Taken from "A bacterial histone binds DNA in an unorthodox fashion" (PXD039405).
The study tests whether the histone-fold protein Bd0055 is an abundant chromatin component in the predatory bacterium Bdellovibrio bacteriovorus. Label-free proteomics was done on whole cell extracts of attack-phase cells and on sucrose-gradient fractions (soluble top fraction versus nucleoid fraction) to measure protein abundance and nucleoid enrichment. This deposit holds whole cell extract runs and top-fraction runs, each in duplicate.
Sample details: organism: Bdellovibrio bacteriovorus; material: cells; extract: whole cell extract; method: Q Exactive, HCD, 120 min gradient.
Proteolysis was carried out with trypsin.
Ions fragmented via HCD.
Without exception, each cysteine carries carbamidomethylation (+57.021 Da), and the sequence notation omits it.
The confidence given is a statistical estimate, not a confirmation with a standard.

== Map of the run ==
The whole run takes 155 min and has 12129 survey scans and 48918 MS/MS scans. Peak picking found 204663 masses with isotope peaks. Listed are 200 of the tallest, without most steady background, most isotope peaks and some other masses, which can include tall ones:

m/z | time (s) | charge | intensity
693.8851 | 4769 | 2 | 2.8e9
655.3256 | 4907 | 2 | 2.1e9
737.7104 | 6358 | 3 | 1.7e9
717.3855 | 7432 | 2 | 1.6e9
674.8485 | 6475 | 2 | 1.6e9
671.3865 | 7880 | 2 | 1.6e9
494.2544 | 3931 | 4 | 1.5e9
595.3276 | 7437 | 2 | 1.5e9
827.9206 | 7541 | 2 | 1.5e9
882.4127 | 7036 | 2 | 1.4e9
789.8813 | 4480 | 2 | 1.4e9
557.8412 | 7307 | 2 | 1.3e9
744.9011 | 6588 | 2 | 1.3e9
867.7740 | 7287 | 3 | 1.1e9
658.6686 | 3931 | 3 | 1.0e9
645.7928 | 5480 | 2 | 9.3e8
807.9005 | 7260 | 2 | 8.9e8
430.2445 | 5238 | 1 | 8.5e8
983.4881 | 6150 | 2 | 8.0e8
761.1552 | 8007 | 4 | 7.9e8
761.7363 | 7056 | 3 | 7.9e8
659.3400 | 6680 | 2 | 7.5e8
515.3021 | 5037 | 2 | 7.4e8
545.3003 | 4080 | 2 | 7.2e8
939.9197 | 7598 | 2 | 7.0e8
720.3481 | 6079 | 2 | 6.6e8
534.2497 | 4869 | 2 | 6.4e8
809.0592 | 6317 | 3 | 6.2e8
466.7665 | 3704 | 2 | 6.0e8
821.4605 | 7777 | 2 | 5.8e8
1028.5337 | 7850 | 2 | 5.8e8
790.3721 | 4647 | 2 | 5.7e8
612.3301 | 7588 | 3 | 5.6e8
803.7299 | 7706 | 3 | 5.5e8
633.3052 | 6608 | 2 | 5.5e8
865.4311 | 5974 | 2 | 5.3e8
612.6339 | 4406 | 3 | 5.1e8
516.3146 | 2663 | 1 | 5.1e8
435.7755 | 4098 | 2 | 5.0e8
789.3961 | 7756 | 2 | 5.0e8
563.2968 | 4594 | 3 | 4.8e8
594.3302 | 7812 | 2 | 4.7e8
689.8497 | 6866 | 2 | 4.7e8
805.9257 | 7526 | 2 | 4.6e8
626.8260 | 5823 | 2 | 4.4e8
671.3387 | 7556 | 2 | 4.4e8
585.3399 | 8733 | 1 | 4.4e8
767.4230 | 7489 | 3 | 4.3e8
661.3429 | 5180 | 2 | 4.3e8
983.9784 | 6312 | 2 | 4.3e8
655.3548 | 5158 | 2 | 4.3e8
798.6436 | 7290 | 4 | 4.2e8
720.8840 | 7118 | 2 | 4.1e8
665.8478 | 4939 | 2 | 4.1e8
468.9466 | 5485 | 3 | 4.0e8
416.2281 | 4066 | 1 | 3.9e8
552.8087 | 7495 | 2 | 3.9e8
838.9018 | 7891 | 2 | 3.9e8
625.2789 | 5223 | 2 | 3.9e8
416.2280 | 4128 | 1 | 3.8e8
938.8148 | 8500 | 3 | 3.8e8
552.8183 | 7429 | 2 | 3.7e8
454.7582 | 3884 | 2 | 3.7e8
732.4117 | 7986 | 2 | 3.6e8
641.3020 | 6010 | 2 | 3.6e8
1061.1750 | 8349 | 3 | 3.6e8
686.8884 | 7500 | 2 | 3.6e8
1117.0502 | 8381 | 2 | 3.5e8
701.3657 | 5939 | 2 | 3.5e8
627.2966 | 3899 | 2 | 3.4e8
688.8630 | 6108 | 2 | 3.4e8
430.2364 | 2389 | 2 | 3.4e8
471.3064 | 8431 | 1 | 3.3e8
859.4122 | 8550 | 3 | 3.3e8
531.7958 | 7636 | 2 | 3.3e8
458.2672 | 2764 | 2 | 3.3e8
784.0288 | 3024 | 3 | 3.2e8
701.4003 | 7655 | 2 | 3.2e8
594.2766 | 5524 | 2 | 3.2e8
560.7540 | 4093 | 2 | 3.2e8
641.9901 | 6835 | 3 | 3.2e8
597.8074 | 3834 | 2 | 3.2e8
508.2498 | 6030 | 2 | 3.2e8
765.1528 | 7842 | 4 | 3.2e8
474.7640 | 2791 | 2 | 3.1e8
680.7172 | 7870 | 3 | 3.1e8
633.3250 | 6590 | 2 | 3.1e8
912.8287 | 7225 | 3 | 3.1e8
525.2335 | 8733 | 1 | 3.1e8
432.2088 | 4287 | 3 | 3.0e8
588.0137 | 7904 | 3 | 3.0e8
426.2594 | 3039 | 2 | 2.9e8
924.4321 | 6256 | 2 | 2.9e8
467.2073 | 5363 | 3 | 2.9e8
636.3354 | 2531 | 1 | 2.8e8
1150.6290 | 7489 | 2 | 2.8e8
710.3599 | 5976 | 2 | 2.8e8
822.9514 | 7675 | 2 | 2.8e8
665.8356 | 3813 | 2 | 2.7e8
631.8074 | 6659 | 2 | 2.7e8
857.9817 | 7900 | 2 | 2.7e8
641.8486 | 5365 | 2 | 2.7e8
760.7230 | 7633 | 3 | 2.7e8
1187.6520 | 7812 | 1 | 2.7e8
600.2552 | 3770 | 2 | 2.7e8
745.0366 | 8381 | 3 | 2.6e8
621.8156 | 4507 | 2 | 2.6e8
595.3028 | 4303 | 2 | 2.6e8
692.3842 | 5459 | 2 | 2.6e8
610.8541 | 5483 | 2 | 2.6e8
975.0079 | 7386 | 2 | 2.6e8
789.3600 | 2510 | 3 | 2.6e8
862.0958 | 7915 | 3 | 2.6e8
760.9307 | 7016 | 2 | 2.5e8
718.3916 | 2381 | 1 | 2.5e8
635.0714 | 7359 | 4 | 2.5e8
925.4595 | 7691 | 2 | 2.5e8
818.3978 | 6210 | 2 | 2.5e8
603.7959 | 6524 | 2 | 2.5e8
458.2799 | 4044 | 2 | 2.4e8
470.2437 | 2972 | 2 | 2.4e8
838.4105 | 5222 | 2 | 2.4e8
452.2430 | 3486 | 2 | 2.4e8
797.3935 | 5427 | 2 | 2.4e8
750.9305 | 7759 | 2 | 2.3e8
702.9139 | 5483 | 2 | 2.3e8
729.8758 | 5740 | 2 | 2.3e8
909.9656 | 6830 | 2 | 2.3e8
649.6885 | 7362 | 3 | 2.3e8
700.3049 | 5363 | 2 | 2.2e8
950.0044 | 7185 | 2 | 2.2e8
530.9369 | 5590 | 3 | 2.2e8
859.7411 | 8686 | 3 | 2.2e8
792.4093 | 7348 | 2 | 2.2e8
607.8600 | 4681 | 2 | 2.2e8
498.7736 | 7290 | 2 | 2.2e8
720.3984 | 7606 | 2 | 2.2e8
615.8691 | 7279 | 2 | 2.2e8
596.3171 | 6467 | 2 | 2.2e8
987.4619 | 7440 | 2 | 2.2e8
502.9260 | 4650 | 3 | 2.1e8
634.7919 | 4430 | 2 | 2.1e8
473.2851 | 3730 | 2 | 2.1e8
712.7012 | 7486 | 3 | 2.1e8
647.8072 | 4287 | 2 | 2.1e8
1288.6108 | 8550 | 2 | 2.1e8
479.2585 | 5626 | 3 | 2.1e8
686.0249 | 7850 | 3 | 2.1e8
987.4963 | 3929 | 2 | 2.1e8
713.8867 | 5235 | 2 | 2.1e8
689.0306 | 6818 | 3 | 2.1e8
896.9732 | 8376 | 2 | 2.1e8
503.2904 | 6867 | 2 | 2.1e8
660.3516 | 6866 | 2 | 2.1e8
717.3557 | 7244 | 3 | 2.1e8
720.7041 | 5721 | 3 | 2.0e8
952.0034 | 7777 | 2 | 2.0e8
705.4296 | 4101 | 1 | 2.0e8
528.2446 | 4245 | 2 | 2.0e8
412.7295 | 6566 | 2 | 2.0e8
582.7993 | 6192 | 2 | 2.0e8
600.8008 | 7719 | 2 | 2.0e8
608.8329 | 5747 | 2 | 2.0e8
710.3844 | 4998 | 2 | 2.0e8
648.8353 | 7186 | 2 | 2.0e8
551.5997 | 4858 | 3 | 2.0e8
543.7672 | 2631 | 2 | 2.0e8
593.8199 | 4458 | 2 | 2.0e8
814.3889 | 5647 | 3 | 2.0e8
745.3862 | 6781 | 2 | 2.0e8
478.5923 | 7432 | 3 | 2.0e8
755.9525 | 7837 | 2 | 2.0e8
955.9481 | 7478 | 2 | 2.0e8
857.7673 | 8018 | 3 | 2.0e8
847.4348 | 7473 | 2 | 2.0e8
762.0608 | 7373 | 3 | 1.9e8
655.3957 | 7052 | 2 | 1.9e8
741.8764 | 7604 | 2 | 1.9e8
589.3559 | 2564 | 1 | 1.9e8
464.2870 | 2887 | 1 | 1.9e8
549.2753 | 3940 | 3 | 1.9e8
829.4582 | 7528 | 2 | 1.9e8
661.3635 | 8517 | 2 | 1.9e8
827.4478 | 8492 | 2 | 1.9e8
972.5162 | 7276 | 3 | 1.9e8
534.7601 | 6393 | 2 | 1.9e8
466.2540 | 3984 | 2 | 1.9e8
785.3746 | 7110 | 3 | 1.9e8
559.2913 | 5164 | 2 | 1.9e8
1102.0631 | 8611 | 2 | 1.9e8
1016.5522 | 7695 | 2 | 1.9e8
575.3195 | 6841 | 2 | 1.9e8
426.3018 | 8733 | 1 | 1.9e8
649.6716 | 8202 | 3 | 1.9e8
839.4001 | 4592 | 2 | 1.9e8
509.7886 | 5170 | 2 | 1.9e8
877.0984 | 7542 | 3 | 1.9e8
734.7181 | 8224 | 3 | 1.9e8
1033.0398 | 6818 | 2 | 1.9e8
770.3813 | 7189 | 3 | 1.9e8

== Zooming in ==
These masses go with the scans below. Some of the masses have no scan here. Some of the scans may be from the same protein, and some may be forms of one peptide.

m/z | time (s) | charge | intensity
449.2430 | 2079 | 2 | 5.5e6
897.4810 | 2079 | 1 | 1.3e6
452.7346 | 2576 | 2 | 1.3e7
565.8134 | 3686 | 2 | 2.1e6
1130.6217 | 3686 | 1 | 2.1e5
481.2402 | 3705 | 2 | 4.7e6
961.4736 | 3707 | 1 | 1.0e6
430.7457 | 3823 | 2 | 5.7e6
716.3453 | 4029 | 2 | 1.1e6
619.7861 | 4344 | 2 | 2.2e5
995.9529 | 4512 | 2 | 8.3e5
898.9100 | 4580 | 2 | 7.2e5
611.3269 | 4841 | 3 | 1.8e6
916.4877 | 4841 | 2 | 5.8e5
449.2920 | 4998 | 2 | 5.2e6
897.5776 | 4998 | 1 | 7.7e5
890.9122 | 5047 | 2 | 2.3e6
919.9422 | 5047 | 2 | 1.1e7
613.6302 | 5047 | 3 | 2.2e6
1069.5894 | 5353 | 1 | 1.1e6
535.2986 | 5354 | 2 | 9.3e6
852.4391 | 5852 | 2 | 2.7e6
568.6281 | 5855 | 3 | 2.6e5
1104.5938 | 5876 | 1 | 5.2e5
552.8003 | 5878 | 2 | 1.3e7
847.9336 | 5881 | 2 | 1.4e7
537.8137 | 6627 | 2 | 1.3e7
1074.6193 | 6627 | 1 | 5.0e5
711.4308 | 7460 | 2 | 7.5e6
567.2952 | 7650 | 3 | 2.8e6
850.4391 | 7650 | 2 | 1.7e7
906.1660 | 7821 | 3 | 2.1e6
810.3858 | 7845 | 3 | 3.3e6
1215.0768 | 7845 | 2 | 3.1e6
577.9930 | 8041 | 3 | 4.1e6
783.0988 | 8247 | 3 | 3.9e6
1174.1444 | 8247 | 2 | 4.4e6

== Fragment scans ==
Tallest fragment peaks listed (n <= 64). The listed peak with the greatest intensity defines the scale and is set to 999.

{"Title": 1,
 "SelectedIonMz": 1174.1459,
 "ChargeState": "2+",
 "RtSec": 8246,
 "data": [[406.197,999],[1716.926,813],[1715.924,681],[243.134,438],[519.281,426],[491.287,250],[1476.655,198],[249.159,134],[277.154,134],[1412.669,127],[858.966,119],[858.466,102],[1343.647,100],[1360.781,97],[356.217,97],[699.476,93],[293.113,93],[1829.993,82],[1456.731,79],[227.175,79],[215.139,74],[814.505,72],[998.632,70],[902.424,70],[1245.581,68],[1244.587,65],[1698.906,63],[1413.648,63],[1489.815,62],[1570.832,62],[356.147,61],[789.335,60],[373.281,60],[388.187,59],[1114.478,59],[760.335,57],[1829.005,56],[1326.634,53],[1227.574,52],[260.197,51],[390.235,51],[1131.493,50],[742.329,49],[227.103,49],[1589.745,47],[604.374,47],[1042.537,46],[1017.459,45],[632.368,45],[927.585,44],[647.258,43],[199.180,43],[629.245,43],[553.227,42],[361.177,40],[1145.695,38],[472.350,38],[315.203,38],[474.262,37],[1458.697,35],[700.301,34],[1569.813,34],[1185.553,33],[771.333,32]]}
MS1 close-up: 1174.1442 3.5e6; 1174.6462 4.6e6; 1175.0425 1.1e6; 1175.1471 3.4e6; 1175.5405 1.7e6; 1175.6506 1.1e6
Shortlist:
1. IEYIIPEEGGTFAIDNLVIIK, 0.99
Fragment assignments:
260.20 y2
373.28 y3
472.35 y4
699.48 y6
814.51 y7
927.59 y8
998.63 y9
1145.70 y10
1360.78 y13
1489.82 y14
1715.92 y16
1829.01 y17
243.13 b2
406.20 b3
519.28 b4
632.37 b5
858.47 b7
1698.91 y16-NH3
388.19 b3-H2O
215.14 a2
491.29 a4
604.37 a5
199.18 int II-CO
227.10 int PE
227.18 int II
249.16 int YI-CO
277.15 int YI
293.11 int EY
356.15 int PEE
390.24 int YII
1716.93 y16 isotope
1829.99 y17 isotope

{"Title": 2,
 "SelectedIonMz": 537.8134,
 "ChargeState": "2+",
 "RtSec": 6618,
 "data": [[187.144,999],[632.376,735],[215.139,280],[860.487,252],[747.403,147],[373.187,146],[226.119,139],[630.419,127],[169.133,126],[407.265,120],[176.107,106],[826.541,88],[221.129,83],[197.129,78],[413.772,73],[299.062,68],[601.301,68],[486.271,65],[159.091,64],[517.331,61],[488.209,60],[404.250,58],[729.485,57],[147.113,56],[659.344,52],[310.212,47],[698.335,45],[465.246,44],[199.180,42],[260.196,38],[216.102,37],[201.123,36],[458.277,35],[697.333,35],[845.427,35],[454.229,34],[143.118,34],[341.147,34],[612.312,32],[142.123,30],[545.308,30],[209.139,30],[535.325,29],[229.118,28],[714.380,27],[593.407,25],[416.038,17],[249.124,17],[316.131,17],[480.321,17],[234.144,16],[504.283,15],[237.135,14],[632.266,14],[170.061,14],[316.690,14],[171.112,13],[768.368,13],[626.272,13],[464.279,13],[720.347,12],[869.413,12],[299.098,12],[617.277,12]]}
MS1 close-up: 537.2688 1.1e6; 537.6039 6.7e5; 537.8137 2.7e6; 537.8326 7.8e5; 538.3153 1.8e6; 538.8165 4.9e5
Shortlist:
1. TLIDPQFLK, 0.99
Fragment assignments:
147.11 y1
260.20 y2
407.27 y3
535.33 y4
632.38 y5
316.69 y5^2
747.40 y6
860.49 y7
215.14 b2
197.13 b2-H2O
310.21 b3-H2O
187.14 a2
201.12 int ID-CO
226.12 int PQ
229.12 int ID
341.15 int DPQ
373.19 int PQF
454.23 int IDPQ
486.27 int PQFL
Probable co-eluting peptide: FTPVLIGISK, 2+, precursor 537.83. Ions: y2 234.14, b2 249.12, y4 404.25, y5 517.33, y6 630.42, y7 729.49, y8 826.54

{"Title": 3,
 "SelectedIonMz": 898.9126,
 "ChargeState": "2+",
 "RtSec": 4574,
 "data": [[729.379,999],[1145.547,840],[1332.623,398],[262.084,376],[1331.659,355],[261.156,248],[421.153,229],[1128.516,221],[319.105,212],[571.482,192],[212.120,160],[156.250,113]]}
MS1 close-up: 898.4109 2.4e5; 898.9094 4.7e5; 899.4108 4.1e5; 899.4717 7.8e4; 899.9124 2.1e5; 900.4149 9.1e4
Shortlist:
1. M[Oxidation]NGFSVNSTNPEEINK, 0.90
Fragment assignments:
261.16 y2
729.38 y6
1145.55 y10
1331.66 y12
262.08 b2
319.11 b3
1128.52 y10-NH3

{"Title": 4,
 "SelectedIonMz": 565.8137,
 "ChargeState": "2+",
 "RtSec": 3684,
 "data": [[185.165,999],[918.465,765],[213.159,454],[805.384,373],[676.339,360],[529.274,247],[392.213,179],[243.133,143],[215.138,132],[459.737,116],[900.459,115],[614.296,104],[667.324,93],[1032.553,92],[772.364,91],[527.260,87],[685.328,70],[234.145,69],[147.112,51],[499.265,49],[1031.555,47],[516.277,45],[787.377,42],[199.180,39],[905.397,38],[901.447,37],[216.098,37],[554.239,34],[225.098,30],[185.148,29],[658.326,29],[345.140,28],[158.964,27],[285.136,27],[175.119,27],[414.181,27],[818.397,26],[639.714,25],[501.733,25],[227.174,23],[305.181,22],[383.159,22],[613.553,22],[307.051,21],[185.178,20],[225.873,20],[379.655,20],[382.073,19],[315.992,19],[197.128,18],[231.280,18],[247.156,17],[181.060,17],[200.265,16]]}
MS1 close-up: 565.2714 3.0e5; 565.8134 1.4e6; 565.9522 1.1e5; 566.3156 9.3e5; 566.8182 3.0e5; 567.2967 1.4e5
Shortlist:
1. VILEFHSASK, 0.99
Fragment assignments:
147.11 y1
234.15 y2
305.18 y3
392.21 y4
529.27 y5
676.34 y6
805.38 y7
918.47 y8
459.74 y8^2
1031.56 y9
516.28 y9^2
213.16 b2
658.33 y6-H2O
787.38 y7-H2O
900.46 y8-H2O
901.45 y8-NH3
185.17 a2
199.18 int IL-CO
215.14 int LE-CO
225.10 int HS
227.17 int IL
243.13 int LE
285.14 int FH
527.26 int LEFH

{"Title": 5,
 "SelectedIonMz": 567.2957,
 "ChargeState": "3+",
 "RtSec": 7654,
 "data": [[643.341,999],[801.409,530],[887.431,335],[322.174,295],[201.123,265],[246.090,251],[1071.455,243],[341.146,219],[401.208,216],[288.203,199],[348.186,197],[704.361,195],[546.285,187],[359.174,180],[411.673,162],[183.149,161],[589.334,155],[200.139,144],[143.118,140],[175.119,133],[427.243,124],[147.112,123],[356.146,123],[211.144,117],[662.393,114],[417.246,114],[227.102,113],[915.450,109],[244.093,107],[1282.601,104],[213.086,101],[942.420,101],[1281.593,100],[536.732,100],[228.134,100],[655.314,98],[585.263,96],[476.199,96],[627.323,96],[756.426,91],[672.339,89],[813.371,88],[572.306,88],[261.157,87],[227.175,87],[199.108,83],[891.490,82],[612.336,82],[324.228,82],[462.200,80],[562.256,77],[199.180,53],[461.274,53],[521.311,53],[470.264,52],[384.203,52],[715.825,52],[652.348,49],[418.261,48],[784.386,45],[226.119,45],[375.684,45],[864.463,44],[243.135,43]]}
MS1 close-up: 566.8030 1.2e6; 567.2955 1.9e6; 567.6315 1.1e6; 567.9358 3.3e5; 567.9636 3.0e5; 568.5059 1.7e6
Shortlist:
1. MNLLEALNPDQISNK, 0.99
Fragment assignments:
147.11 y1
261.16 y2
348.19 y3
461.27 y4
589.33 y5
704.36 y6
801.41 y7
401.21 y7^2
915.45 y8
246.09 b2
359.17 b3
672.34 b6
572.31 y5-NH3
784.39 y7-NH3
655.31 b6-NH3
341.15 int PDQ
470.26 int NLLE

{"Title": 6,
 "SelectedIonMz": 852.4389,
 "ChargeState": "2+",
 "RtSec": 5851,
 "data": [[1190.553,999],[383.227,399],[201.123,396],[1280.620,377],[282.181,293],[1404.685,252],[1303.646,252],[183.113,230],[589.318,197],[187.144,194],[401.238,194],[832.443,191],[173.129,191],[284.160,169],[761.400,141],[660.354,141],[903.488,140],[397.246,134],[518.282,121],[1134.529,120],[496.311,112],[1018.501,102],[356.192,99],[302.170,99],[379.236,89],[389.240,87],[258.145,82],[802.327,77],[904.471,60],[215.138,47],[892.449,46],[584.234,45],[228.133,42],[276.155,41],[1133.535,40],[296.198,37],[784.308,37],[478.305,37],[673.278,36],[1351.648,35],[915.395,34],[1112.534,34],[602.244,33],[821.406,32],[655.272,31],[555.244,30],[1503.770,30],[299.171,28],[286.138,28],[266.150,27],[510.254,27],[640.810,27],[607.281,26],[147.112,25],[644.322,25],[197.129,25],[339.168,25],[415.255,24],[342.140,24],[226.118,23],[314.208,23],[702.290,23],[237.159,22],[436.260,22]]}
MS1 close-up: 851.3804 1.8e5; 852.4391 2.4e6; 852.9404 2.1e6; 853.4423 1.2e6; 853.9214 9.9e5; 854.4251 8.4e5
Shortlist:
1. VTVTIGDDAATAAEIEK, 0.99
Fragment assignments:
147.11 y1
276.16 y2
389.24 y3
518.28 y4
589.32 y5
660.35 y6
761.40 y7
832.44 y8
903.49 y9
1018.50 y10
1133.54 y11
1190.55 y12
1303.65 y13
1404.69 y14
1503.77 y15
201.12 b2
401.24 b4
258.15 y2-H2O
183.11 b2-H2O
282.18 b3-H2O
383.23 b4-H2O
496.31 b5-H2O
173.13 a2
187.14 int TI-CO
197.13 int TI-H2O
215.14 int TI
284.16 int TVT-H2O
286.14 int IGD
296.20 int VTI-H2O
302.17 int TVT
314.21 int VTI
415.26 int TVTI

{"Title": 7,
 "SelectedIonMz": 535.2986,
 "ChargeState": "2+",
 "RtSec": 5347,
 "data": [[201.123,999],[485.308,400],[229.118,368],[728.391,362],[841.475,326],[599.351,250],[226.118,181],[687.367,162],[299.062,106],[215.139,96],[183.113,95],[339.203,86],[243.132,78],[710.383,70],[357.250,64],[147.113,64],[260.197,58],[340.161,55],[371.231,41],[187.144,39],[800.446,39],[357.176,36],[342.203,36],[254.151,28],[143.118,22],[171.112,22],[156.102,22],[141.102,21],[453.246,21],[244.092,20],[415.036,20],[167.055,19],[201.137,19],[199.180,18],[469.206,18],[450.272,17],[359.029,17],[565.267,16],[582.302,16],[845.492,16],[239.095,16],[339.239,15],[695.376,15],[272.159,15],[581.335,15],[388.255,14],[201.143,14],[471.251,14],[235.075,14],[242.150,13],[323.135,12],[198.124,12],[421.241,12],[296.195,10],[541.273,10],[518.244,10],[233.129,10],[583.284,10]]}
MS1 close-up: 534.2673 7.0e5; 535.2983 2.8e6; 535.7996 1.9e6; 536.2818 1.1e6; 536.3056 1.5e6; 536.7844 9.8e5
Shortlist:
1. DLLENPQLK, 0.99
Fragment assignments:
147.11 y1
260.20 y2
388.26 y3
485.31 y4
599.35 y5
728.39 y6
841.48 y7
421.24 y7^2
229.12 b2
342.20 b3
371.23 y3-NH3
710.38 y6-H2O
201.12 a2
198.12 int PQ-CO
215.14 int LE-CO
226.12 int PQ
242.15 int QL
243.13 int LE
244.09 int EN
339.20 int PQL
340.16 int NPQ
357.18 int LEN
453.25 int NPQL
469.21 int ENPQ

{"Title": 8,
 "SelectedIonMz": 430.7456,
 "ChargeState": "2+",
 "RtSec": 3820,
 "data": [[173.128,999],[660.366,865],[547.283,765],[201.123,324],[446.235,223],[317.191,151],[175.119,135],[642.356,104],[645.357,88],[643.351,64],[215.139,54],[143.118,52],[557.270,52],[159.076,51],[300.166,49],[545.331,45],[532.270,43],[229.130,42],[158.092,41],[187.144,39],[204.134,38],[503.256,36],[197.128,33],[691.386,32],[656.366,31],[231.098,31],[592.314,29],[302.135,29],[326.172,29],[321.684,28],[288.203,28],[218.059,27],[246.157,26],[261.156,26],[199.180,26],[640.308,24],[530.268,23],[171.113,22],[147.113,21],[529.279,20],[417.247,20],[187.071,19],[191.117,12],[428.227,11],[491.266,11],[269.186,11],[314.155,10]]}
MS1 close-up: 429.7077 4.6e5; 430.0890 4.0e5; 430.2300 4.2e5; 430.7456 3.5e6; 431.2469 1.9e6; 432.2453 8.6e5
Shortlist:
1. SLLTEAAR, 0.99
Fragment assignments:
175.12 y1
246.16 y2
317.19 y3
446.24 y4
547.28 y5
660.37 y6
201.12 b2
158.09 y1-NH3
229.13 y2-NH3
300.17 y3-NH3
428.23 y4-H2O
642.36 y6-H2O
321.68 y6-H2O^2
173.13 a2
187.14 int LT-CO
197.13 int LT-H2O
215.14 int LT
231.10 int TE
302.14 int TEA

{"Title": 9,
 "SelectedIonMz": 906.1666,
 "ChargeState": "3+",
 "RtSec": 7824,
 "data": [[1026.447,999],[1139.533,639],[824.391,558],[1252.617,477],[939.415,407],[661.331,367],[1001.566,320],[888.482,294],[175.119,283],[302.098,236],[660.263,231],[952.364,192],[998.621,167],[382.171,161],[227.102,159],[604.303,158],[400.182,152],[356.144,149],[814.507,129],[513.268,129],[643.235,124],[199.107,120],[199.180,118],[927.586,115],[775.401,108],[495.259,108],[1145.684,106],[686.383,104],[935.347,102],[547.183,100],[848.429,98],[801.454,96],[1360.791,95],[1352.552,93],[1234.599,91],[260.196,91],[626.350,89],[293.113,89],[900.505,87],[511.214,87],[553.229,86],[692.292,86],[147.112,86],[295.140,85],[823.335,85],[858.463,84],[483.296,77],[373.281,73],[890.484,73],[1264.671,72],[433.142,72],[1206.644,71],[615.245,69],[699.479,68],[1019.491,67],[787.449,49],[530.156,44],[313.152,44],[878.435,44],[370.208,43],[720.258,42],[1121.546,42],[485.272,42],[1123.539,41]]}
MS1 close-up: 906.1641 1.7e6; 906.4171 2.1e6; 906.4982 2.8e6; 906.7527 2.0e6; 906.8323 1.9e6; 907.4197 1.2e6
Against scan 1, the neutral mass is about 369.20 Da heavier. Recurring here: scan 1's y2, y3, y6, y7, y8, y9, y10 and y13. Moved by the same mass: that scan's b3 to 775.40 (b7 here), b4 to 888.48 (b8 here), b5 to 1001.57 (b9 here).
Shortlist:
1. SPGKIEYIIPEEGGTFAIDNLVIIK, 0.99
Fragment assignments:
147.11 y1
260.20 y2
373.28 y3
699.48 y6
814.51 y7
927.59 y8
998.62 y9
1145.68 y10
1360.79 y13
858.46 y16^2
370.21 b4
483.30 b5
775.40 b7
888.48 b8
1001.57 b9

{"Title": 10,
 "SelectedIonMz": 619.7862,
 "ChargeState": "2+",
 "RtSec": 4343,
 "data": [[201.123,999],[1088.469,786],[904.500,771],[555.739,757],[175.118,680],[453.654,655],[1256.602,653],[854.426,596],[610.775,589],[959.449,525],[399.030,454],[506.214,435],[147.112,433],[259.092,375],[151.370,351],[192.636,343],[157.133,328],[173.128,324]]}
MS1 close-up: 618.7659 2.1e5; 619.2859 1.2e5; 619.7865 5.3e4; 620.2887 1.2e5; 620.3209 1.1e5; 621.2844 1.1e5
Shortlist: unassigned

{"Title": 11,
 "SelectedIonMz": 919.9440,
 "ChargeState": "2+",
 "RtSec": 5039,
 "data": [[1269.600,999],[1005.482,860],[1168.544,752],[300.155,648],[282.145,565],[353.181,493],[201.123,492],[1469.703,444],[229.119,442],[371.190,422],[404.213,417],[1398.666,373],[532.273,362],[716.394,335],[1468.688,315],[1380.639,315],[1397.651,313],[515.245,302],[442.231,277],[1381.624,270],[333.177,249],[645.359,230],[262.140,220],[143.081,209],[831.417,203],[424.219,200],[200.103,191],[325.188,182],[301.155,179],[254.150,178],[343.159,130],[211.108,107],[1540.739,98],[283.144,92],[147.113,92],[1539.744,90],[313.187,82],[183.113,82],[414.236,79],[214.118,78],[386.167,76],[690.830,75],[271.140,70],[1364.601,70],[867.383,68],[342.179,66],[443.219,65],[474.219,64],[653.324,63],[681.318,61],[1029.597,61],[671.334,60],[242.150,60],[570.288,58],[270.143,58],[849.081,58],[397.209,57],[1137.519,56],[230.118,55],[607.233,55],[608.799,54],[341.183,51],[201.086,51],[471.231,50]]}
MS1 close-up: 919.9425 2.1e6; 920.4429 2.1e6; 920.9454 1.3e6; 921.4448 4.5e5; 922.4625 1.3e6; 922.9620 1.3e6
Shortlist:
1. EVAAAQTYSSDALQAADK, 0.99
Fragment assignments:
147.11 y1
262.14 y2
333.18 y3
404.21 y4
532.27 y5
645.36 y6
716.39 y7
831.42 y8
1005.48 y10
1168.54 y11
1269.60 y12
1397.65 y13
1468.69 y14
229.12 b2
300.16 b3
371.19 b4
442.23 b5
570.29 b6
671.33 b7
515.25 y5-NH3
1380.64 y13-NH3
211.11 b2-H2O
282.15 b3-H2O
353.18 b4-H2O
424.22 b5-H2O
653.32 b7-H2O
201.12 a2
414.24 a5
143.08 int AA
200.10 int AQ
214.12 int AAA
242.15 int LQ
271.14 int AAQ
313.19 int ALQ
342.18 int AAAQ
386.17 int QAAD
1469.70 y14 isotope

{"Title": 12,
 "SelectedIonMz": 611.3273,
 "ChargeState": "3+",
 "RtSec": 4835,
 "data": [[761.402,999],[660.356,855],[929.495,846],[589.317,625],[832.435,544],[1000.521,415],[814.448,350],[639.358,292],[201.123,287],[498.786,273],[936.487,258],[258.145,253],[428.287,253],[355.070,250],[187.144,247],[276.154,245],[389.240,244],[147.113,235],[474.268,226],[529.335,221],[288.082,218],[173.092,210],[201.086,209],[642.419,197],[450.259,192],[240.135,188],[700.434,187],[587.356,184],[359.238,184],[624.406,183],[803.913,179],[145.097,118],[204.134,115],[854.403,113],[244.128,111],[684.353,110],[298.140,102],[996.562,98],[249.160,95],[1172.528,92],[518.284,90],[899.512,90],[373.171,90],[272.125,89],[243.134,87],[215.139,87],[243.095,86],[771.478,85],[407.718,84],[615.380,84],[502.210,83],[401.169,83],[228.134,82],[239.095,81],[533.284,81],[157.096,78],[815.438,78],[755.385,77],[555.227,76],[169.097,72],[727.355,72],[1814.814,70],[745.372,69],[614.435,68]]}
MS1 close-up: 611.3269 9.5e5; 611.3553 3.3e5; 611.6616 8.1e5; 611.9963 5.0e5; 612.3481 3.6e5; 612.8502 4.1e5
Relative to scan 6, this peptide measures about 128.10 Da heavier. Shared peaks include scan 6's y1, y2, y3, y4, y5, y6, y7 and y8. Moved by the same mass: scan 6's b4 to 529.34 (b5 here).
Shortlist:
1. KVTVTIGDDAATAAEIEK, 0.99
Fragment assignments:
147.11 y1
276.15 y2
389.24 y3
518.28 y4
589.32 y5
660.36 y6
761.40 y7
832.44 y8
428.29 b4
529.34 b5
642.42 b6
929.50 b9
1000.52 b10
258.15 y2-H2O
407.72 y8-H2O^2
624.41 b6-H2O
145.10 int AT-CO
173.09 int AT
187.14 int TI-CO
201.09 int AE
201.12 int VT
215.14 int TI
243.13 int EI
244.13 int AAT
272.13 int AAE
288.08 int GDD
373.17 int TAAE
401.17 int IGDD

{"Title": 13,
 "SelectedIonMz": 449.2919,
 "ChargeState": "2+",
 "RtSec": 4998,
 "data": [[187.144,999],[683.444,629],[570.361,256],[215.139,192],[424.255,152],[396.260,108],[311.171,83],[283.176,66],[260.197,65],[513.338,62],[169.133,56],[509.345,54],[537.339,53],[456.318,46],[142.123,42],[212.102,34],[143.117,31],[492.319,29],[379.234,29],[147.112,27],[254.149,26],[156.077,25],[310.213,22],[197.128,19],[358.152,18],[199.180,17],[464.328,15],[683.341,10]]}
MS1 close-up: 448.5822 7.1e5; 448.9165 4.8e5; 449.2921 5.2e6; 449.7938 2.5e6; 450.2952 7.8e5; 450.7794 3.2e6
Shortlist:
1. TILGGPVLK, 0.99
Fragment assignments:
147.11 y1
260.20 y2
456.32 y4
513.34 y5
570.36 y6
683.44 y7
215.14 b2
197.13 b2-H2O
310.21 b3-H2O
424.26 b5-H2O
187.14 a2
212.10 int GGP
254.15 int GPV
311.17 int GGPV

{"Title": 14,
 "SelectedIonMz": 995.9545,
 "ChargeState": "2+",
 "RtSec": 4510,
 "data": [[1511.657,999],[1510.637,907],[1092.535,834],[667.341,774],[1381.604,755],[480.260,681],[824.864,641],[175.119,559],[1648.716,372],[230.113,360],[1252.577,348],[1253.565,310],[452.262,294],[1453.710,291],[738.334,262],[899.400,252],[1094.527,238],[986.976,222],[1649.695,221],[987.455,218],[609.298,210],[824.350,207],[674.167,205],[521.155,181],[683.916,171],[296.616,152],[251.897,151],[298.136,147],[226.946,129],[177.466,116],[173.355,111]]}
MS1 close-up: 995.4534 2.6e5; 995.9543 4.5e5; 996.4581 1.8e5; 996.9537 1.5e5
Shortlist:
1. TGAIHEECPVNDYITDR at M+1, 0.99
Fragment assignments:
175.12 y1
667.34 y5
1092.54 y9
1252.58 y10
1381.60 y11
1510.64 y12
824.35 y13^2
230.11 b3
480.26 b5
609.30 b6
738.33 b7
899.40 b16-H2O^2
452.26 a5

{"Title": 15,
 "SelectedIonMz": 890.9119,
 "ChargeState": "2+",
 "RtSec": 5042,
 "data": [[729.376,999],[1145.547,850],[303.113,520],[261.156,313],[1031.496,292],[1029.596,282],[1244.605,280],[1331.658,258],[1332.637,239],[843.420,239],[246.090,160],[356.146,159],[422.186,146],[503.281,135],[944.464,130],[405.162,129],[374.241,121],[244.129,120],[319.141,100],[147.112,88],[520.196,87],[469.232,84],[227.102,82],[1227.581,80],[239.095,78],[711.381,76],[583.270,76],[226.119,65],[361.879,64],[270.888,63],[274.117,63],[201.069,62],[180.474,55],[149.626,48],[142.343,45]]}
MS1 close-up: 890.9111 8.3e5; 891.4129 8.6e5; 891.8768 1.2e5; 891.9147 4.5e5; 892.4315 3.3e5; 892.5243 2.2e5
Relative to scan 3, this peptide measures about 16.00 Da lighter. Recurring here: that scan's y2, y6, y10 and y12. Moved by the same mass: that scan's b2 to 246.09, b3 to 303.11.
Shortlist:
1. MNGFSVNSTNPEEINK, 0.99
Fragment assignments:
147.11 y1
261.16 y2
374.24 y3
503.28 y4
729.38 y6
843.42 y7
944.46 y8
1031.50 y9
1145.55 y10
1244.61 y11
1331.66 y12
246.09 b2
303.11 b3
244.13 y2-NH3
1227.58 y11-NH3
227.10 int PE
319.14 int NGF
356.15 int PEE
469.23 int PEEI
583.27 int PEEIN

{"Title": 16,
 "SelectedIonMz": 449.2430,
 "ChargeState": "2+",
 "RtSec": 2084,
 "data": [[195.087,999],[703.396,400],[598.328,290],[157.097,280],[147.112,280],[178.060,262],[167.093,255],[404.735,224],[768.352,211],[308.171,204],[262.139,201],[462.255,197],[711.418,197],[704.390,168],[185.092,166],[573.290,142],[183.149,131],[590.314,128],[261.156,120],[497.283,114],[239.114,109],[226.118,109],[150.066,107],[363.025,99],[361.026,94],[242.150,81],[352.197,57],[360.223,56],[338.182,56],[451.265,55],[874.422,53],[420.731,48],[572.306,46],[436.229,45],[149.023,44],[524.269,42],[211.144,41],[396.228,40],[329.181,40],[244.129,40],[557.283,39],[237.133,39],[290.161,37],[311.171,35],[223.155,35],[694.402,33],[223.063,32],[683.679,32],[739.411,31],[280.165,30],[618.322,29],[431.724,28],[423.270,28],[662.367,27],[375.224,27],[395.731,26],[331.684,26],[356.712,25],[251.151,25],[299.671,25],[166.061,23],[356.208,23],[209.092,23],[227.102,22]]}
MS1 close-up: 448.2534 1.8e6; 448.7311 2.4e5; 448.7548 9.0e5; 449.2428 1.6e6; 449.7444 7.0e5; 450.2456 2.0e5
Shortlist:
1. GHIQSLDK, 0.99
Fragment assignments:
147.11 y1
262.14 y2
375.22 y3
462.26 y4
590.31 y5
703.40 y6
420.73 y7^2
195.09 b2
308.17 b3
436.23 b4
244.13 y2-H2O
572.31 y5-H2O
573.29 y5-NH3
290.16 b3-H2O
167.09 a2
223.16 int HI-CO
242.15 int IQ
251.15 int HI
311.17 int IQS-H2O
329.18 int IQS

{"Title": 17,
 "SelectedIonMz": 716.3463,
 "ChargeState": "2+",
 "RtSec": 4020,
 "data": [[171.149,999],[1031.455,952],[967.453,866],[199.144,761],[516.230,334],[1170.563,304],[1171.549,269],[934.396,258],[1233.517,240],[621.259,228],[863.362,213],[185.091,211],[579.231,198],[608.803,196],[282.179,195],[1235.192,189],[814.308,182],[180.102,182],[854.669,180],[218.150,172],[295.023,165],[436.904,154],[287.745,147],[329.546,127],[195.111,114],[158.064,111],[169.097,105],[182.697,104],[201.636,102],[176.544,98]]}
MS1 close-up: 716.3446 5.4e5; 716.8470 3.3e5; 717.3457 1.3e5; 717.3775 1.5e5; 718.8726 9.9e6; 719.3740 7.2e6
Shortlist:
1. VVTTPAYM[Oxidation]YGDAK, 0.90
Fragment assignments:
218.15 y2
863.36 y7
934.40 y8
1031.46 y9
516.23 y9^2
199.14 b2
967.45 y9-CH4SO
282.18 b3-H2O
171.15 a2
169.10 int PA

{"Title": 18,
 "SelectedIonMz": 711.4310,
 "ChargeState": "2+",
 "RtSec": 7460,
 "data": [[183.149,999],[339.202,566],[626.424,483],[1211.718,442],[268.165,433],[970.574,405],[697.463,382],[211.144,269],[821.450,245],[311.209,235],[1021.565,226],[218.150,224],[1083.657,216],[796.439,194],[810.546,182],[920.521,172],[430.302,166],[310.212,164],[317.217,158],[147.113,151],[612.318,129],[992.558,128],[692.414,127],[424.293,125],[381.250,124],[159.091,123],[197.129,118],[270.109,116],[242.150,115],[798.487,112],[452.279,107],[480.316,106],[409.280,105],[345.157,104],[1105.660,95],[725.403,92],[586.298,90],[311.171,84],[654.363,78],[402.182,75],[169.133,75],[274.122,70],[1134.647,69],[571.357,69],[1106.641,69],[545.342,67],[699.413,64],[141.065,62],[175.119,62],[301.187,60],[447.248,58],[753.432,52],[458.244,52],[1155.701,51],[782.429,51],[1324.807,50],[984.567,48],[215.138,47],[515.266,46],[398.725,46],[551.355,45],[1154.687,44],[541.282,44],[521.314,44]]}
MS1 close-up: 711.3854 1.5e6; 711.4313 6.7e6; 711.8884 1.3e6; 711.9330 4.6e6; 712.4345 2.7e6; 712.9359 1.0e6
Shortlist:
1. PIGALCIAPVLVAK, 0.99
Fragment assignments:
147.11 y1
218.15 y2
317.22 y3
430.30 y4
626.42 y6
697.46 y7
810.55 y8
970.57 y9
1083.66 y10
1154.69 y11
1211.72 y12
1324.81 y13
211.14 b2
268.17 b3
339.20 b4
612.32 b6
725.40 b7
796.44 b8
992.56 b10
183.15 a2
311.21 a4
169.13 int PV-CO
197.13 int PV
242.15 int IGA
274.12 int LC
310.21 int PVL
345.16 int ALC
381.25 int IAPV
402.18 int GALC
409.28 int PVLV
458.24 int ALCI
480.32 int PVLVA

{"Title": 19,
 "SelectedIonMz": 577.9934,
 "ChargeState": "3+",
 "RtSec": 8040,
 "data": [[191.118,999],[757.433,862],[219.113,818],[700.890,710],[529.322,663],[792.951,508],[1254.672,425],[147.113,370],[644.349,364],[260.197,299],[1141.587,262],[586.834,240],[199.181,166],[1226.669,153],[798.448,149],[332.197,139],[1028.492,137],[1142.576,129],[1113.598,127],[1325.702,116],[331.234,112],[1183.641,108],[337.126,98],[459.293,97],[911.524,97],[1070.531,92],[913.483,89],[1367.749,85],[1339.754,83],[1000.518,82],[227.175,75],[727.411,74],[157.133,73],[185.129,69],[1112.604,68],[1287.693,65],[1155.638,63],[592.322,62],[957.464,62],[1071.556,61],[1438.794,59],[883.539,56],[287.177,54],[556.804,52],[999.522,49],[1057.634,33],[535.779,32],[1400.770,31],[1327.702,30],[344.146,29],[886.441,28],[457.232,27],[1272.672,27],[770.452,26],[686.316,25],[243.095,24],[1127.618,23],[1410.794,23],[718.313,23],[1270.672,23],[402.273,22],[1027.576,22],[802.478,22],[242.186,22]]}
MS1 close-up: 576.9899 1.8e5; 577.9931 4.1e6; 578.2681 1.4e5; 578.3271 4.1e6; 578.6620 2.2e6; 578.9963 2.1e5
Shortlist:
1. FALLDDVRETLGAALK, 0.99
Fragment assignments:
147.11 y1
260.20 y2
331.23 y3
402.27 y4
459.29 y5
1057.63 y10
529.32 y10^2
586.83 y11^2
1287.69 y12
644.35 y12^2
1400.77 y13
700.89 y13^2
757.43 y14^2
792.95 y15^2
219.11 b2
332.20 b3
242.19 y2-H2O
1155.64 y11-NH3
1270.67 y12-NH3
913.48 b8-NH3
1142.58 b10-H2O
191.12 a2
157.13 int AL-CO
185.13 int AL
199.18 int LL-CO
227.18 int LL
344.15 int LDD
457.23 int LLDD

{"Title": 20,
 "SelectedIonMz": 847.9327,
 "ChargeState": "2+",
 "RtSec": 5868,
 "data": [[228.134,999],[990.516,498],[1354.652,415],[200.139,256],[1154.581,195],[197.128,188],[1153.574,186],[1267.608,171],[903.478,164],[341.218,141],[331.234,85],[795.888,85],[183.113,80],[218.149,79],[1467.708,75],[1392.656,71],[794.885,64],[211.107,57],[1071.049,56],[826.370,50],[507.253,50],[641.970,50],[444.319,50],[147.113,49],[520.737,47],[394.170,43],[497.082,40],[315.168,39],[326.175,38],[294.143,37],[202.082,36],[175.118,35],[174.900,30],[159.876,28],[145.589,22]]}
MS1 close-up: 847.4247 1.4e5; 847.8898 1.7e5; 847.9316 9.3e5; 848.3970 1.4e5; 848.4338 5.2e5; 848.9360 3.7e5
Shortlist:
1. INISNYSSNEELLAK, 0.99
Fragment assignments:
147.11 y1
218.15 y2
331.23 y3
444.32 y4
903.48 y8
990.52 y9
1153.57 y10
1267.61 y11
1354.65 y12
228.13 b2
341.22 b3
211.11 b2-NH3
200.14 a2
202.08 int SN
315.17 int NIS
1154.58 y10 isotope

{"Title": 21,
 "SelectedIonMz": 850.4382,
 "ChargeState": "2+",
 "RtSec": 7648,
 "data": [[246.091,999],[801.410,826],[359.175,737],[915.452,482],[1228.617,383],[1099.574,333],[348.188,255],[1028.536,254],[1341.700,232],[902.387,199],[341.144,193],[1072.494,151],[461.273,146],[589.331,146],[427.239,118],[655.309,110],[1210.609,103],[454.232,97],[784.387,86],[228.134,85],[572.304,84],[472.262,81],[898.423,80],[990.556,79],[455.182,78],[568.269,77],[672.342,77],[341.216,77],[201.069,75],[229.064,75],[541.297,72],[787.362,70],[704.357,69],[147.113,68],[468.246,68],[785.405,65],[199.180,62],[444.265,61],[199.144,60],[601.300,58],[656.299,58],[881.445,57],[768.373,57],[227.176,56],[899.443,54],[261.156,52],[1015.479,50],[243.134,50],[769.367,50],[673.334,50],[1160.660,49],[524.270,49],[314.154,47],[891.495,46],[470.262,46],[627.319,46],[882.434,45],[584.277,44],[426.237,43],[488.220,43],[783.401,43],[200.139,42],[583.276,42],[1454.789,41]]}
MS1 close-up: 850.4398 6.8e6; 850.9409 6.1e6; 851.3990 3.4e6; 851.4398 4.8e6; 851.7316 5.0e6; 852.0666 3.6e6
Same neutral mass as scan 5, in a different charge state and at about the same time. The peaks in common include that scan's y1, y2, y3, y4, y5, y6, y7 and y8.
Shortlist:
1. MNLLEALNPDQISNK, 0.99
Fragment assignments:
147.11 y1
261.16 y2
348.19 y3
461.27 y4
589.33 y5
704.36 y6
801.41 y7
915.45 y8
1028.54 y9
1099.57 y10
1228.62 y11
1341.70 y12
1454.79 y13
246.09 b2
359.18 b3
472.26 b4
601.30 b5
672.34 b6
572.30 y5-NH3
783.40 y7-H2O
784.39 y7-NH3
898.42 y8-NH3
1210.61 y11-H2O
229.06 b2-NH3
584.28 b5-NH3
655.31 b6-NH3
882.43 b8-NH3
444.27 a4
199.18 int LL-CO
200.14 int NL-CO
227.18 int LL
228.13 int NL
243.13 int LE
341.14 int PDQ
341.22 int NLL
454.23 int PDQI
470.26 int NLLE
Probable co-eluting peptide: ISFNAGETNASTSSLGIDGFDFSSK, 3+, precursor 851.40. Ions: y4 468.25, y5 583.28, y7 787.36, y8 902.39, y9 1015.48, y10 1072.49

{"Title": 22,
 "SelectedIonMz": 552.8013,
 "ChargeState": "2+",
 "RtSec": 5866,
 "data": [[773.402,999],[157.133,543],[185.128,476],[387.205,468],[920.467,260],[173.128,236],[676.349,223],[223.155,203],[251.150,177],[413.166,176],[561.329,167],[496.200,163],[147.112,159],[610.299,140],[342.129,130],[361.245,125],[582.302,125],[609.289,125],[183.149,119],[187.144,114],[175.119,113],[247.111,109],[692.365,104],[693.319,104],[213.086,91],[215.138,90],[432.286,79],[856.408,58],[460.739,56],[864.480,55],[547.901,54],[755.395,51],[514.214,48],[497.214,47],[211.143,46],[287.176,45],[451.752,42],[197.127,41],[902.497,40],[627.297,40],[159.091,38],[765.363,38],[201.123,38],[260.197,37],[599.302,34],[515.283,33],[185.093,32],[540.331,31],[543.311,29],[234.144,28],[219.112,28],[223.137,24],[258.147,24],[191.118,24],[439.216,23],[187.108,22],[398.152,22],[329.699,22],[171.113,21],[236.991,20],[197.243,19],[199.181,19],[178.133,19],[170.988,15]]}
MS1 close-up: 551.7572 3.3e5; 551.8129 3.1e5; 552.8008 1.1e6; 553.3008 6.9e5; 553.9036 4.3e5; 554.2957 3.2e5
Shortlist:
1. ALFPDEATLK, 0.99
Fragment assignments:
147.11 y1
260.20 y2
361.25 y3
432.29 y4
561.33 y5
676.35 y6
773.40 y7
387.21 y7^2
920.47 y8
460.74 y8^2
185.13 b2
543.31 y5-H2O
755.40 y7-H2O
157.13 a2
185.09 int PD-CO
187.14 int TL-CO
197.13 int TL-H2O
213.09 int PD
215.14 int TL
342.13 int PDE
413.17 int PDEA
514.21 int PDEAT
627.30 int PDEATL

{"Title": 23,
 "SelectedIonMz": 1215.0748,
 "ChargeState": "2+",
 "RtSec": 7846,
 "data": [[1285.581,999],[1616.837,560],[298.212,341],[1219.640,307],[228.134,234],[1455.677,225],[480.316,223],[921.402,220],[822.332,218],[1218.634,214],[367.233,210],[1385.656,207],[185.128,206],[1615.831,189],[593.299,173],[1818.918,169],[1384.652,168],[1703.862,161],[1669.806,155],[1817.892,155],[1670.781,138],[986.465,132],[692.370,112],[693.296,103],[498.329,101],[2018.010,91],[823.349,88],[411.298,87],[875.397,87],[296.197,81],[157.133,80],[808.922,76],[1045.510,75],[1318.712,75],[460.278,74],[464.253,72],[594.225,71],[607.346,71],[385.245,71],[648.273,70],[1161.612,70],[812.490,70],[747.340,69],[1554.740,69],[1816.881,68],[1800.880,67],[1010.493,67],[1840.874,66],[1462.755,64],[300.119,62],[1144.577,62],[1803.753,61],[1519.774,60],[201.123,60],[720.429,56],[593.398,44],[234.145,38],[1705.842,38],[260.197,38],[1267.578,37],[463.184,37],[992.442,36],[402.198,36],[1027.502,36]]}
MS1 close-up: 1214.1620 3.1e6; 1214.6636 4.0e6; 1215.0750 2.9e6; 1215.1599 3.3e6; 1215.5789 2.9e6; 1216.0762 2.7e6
Shortlist:
1. VQMGSSGIDVAVPSDYMVEVMSK, 0.99
Fragment assignments:
234.15 y2
464.25 y4
593.30 y5
692.37 y6
986.47 y8
1285.58 y11
1384.65 y12
1455.68 y13
1554.74 y14
1669.81 y15
228.13 b2
875.40 b9
1045.51 b11
1144.58 b12
1267.58 y11-H2O
1027.50 b11-H2O
300.12 int PSD
367.23 int VAVP
463.18 int PSDY
594.23 int PSDYM
693.30 int PSDYMV
1385.66 y12 isotope
Probable co-eluting peptide: AILISINSPGGSVGPSQEIFAEIK, 2+, precursor 1214.16. Ions: b2 185.13, y2 260.20, b3 298.21, b4 411.30, y4 460.28, b5 498.33, y5 607.35, y6 720.43, b8 812.49, y10 1161.61, y11 1218.63, y16 1615.83

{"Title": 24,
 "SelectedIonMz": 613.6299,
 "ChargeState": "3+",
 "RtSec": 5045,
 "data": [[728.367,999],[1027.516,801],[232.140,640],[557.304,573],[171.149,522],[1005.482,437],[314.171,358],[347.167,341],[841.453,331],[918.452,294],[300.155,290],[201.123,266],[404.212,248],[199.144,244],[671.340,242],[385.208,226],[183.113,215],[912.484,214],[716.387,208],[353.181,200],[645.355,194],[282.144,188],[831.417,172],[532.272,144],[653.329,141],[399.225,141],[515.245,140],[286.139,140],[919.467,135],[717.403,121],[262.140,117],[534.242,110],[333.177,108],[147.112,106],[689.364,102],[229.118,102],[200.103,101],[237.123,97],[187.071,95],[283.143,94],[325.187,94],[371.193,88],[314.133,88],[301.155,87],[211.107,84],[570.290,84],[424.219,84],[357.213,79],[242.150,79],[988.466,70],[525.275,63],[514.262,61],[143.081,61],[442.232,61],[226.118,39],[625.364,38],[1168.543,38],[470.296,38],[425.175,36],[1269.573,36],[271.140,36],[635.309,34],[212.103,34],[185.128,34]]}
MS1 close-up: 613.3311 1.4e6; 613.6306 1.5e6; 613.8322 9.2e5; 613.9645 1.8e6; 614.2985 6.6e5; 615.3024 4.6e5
Same neutral mass as scan 11, at another charge and at about the same time. The peaks in common include scan 11's y4, y5, y6, y7, y8, y10, y11 and y12.
Shortlist:
1. EVAAAQTYSSDALQAADK, 0.99
Fragment assignments:
147.11 y1
262.14 y2
333.18 y3
404.21 y4
532.27 y5
645.36 y6
716.39 y7
831.42 y8
918.45 y9
1005.48 y10
1168.54 y11
1269.57 y12
635.31 y12^2
229.12 b2
300.16 b3
371.19 b4
442.23 b5
570.29 b6
671.34 b7
514.26 y5-H2O
515.25 y5-NH3
314.17 y6-H2O^2
988.47 y10-NH3
211.11 b2-H2O
282.14 b3-H2O
353.18 b4-H2O
424.22 b5-H2O
653.33 b7-H2O
201.12 a2
242.15 int VAA
271.14 int AAQ
Probable co-eluting peptide: VVDALGNPIDGR, 2+, precursor 613.33. Ions: b2 199.14, y2 232.14, y3 347.17, b4 385.21, y5 557.30, y7 728.37, y8 841.45, y9 912.48, y10 1027.52

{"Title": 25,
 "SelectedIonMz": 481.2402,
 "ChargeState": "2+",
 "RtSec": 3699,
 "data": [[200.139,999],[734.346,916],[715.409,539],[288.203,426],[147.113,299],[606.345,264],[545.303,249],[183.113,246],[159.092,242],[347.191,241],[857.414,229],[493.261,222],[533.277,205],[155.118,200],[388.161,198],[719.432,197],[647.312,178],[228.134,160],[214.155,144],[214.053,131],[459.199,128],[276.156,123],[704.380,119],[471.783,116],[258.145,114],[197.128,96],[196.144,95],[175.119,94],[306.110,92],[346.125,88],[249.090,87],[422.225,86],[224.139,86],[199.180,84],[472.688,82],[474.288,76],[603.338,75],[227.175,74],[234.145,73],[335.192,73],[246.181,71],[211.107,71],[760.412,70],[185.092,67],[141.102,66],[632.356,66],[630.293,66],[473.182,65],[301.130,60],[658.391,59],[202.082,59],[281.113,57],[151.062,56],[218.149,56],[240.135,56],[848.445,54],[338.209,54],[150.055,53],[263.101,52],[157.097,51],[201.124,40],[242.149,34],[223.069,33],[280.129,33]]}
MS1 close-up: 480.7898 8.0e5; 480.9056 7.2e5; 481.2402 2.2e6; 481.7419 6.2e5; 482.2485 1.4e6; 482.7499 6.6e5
Shortlist:
1. NLSNWAEK, 0.99
Fragment assignments:
147.11 y1
276.16 y2
347.19 y3
533.28 y4
647.31 y5
734.35 y6
228.13 b2
258.15 y2-H2O
630.29 y5-NH3
211.11 b2-NH3
200.14 a2
388.16 int SNW
459.20 int SNWA
159.09 imm. W

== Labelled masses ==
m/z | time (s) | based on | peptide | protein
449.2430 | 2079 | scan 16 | GHIQSLDK | elb
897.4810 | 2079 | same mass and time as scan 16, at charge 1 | GHIQSLDK | elb
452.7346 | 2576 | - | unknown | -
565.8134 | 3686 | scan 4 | VILEFHSASK | elb
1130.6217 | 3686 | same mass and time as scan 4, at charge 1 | VILEFHSASK | elb
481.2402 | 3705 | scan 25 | NLSNWAEK | elb
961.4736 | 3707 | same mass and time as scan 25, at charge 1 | NLSNWAEK | elb
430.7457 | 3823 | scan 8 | SLLTEAAR | elb
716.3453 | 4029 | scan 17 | VVTTPAYM[Oxidation]YGDAK | elb
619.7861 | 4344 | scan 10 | unknown | -
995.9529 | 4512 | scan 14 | TGAIHEECPVNDYITDR at M+1 | elb
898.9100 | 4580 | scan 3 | M[Oxidation]NGFSVNSTNPEEINK | potD
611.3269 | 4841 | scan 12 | KVTVTIGDDAATAAEIEK | elb
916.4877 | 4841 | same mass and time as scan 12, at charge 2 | KVTVTIGDDAATAAEIEK | elb
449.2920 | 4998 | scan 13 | TILGGPVLK | potD
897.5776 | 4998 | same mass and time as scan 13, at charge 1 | TILGGPVLK | potD
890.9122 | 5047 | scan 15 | MNGFSVNSTNPEEINK | potD
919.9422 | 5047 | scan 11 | EVAAAQTYSSDALQAADK | potD
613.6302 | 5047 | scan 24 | EVAAAQTYSSDALQAADK | potD
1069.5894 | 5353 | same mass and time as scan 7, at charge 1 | DLLENPQLK | potD
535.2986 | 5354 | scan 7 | DLLENPQLK | potD
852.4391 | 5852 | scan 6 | VTVTIGDDAATAAEIEK | elb
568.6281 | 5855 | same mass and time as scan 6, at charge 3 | VTVTIGDDAATAAEIEK | elb
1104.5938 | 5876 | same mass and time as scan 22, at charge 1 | ALFPDEATLK | potD
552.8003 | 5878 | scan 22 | ALFPDEATLK | potD
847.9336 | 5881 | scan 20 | INISNYSSNEELLAK | potD
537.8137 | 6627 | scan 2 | TLIDPQFLK | potD
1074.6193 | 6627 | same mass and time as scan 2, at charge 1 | TLIDPQFLK | potD
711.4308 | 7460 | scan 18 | PIGALCIAPVLVAK | elb
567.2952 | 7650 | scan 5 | MNLLEALNPDQISNK | potD
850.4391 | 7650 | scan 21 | MNLLEALNPDQISNK | potD
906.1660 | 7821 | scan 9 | SPGKIEYIIPEEGGTFAIDNLVIIK | potD
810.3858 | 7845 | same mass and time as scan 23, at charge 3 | VQMGSSGIDVAVPSDYMVEVMSK | potD
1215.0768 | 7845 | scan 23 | VQMGSSGIDVAVPSDYMVEVMSK | potD
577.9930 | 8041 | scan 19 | FALLDDVRETLGAALK | potD
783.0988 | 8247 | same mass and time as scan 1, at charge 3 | IEYIIPEEGGTFAIDNLVIIK | potD
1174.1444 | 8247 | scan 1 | IEYIIPEEGGTFAIDNLVIIK | potD

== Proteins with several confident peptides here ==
- Scans 1, 2, 3, 5, 7, 9, 11, 13, 15, 19, 20, 21, 22, 23 and 24: 12 peptides of PotD protein (potD, Q6MN45). These scans cover residues 52-113, 149-157, 160-191, 218-260, 287-295 and 310-319 of its 344 residues.
- Scans 4, 6, 8, 12, 14, 16, 17, 18 and 25: 9 peptides of Enhancing lycopene biosynthesis protein 2 (elb, Q6MQ93). These scans cover residues 61-68, 72-79, 99-106, 119-142, 148-182 and 186-198 of its 217 residues.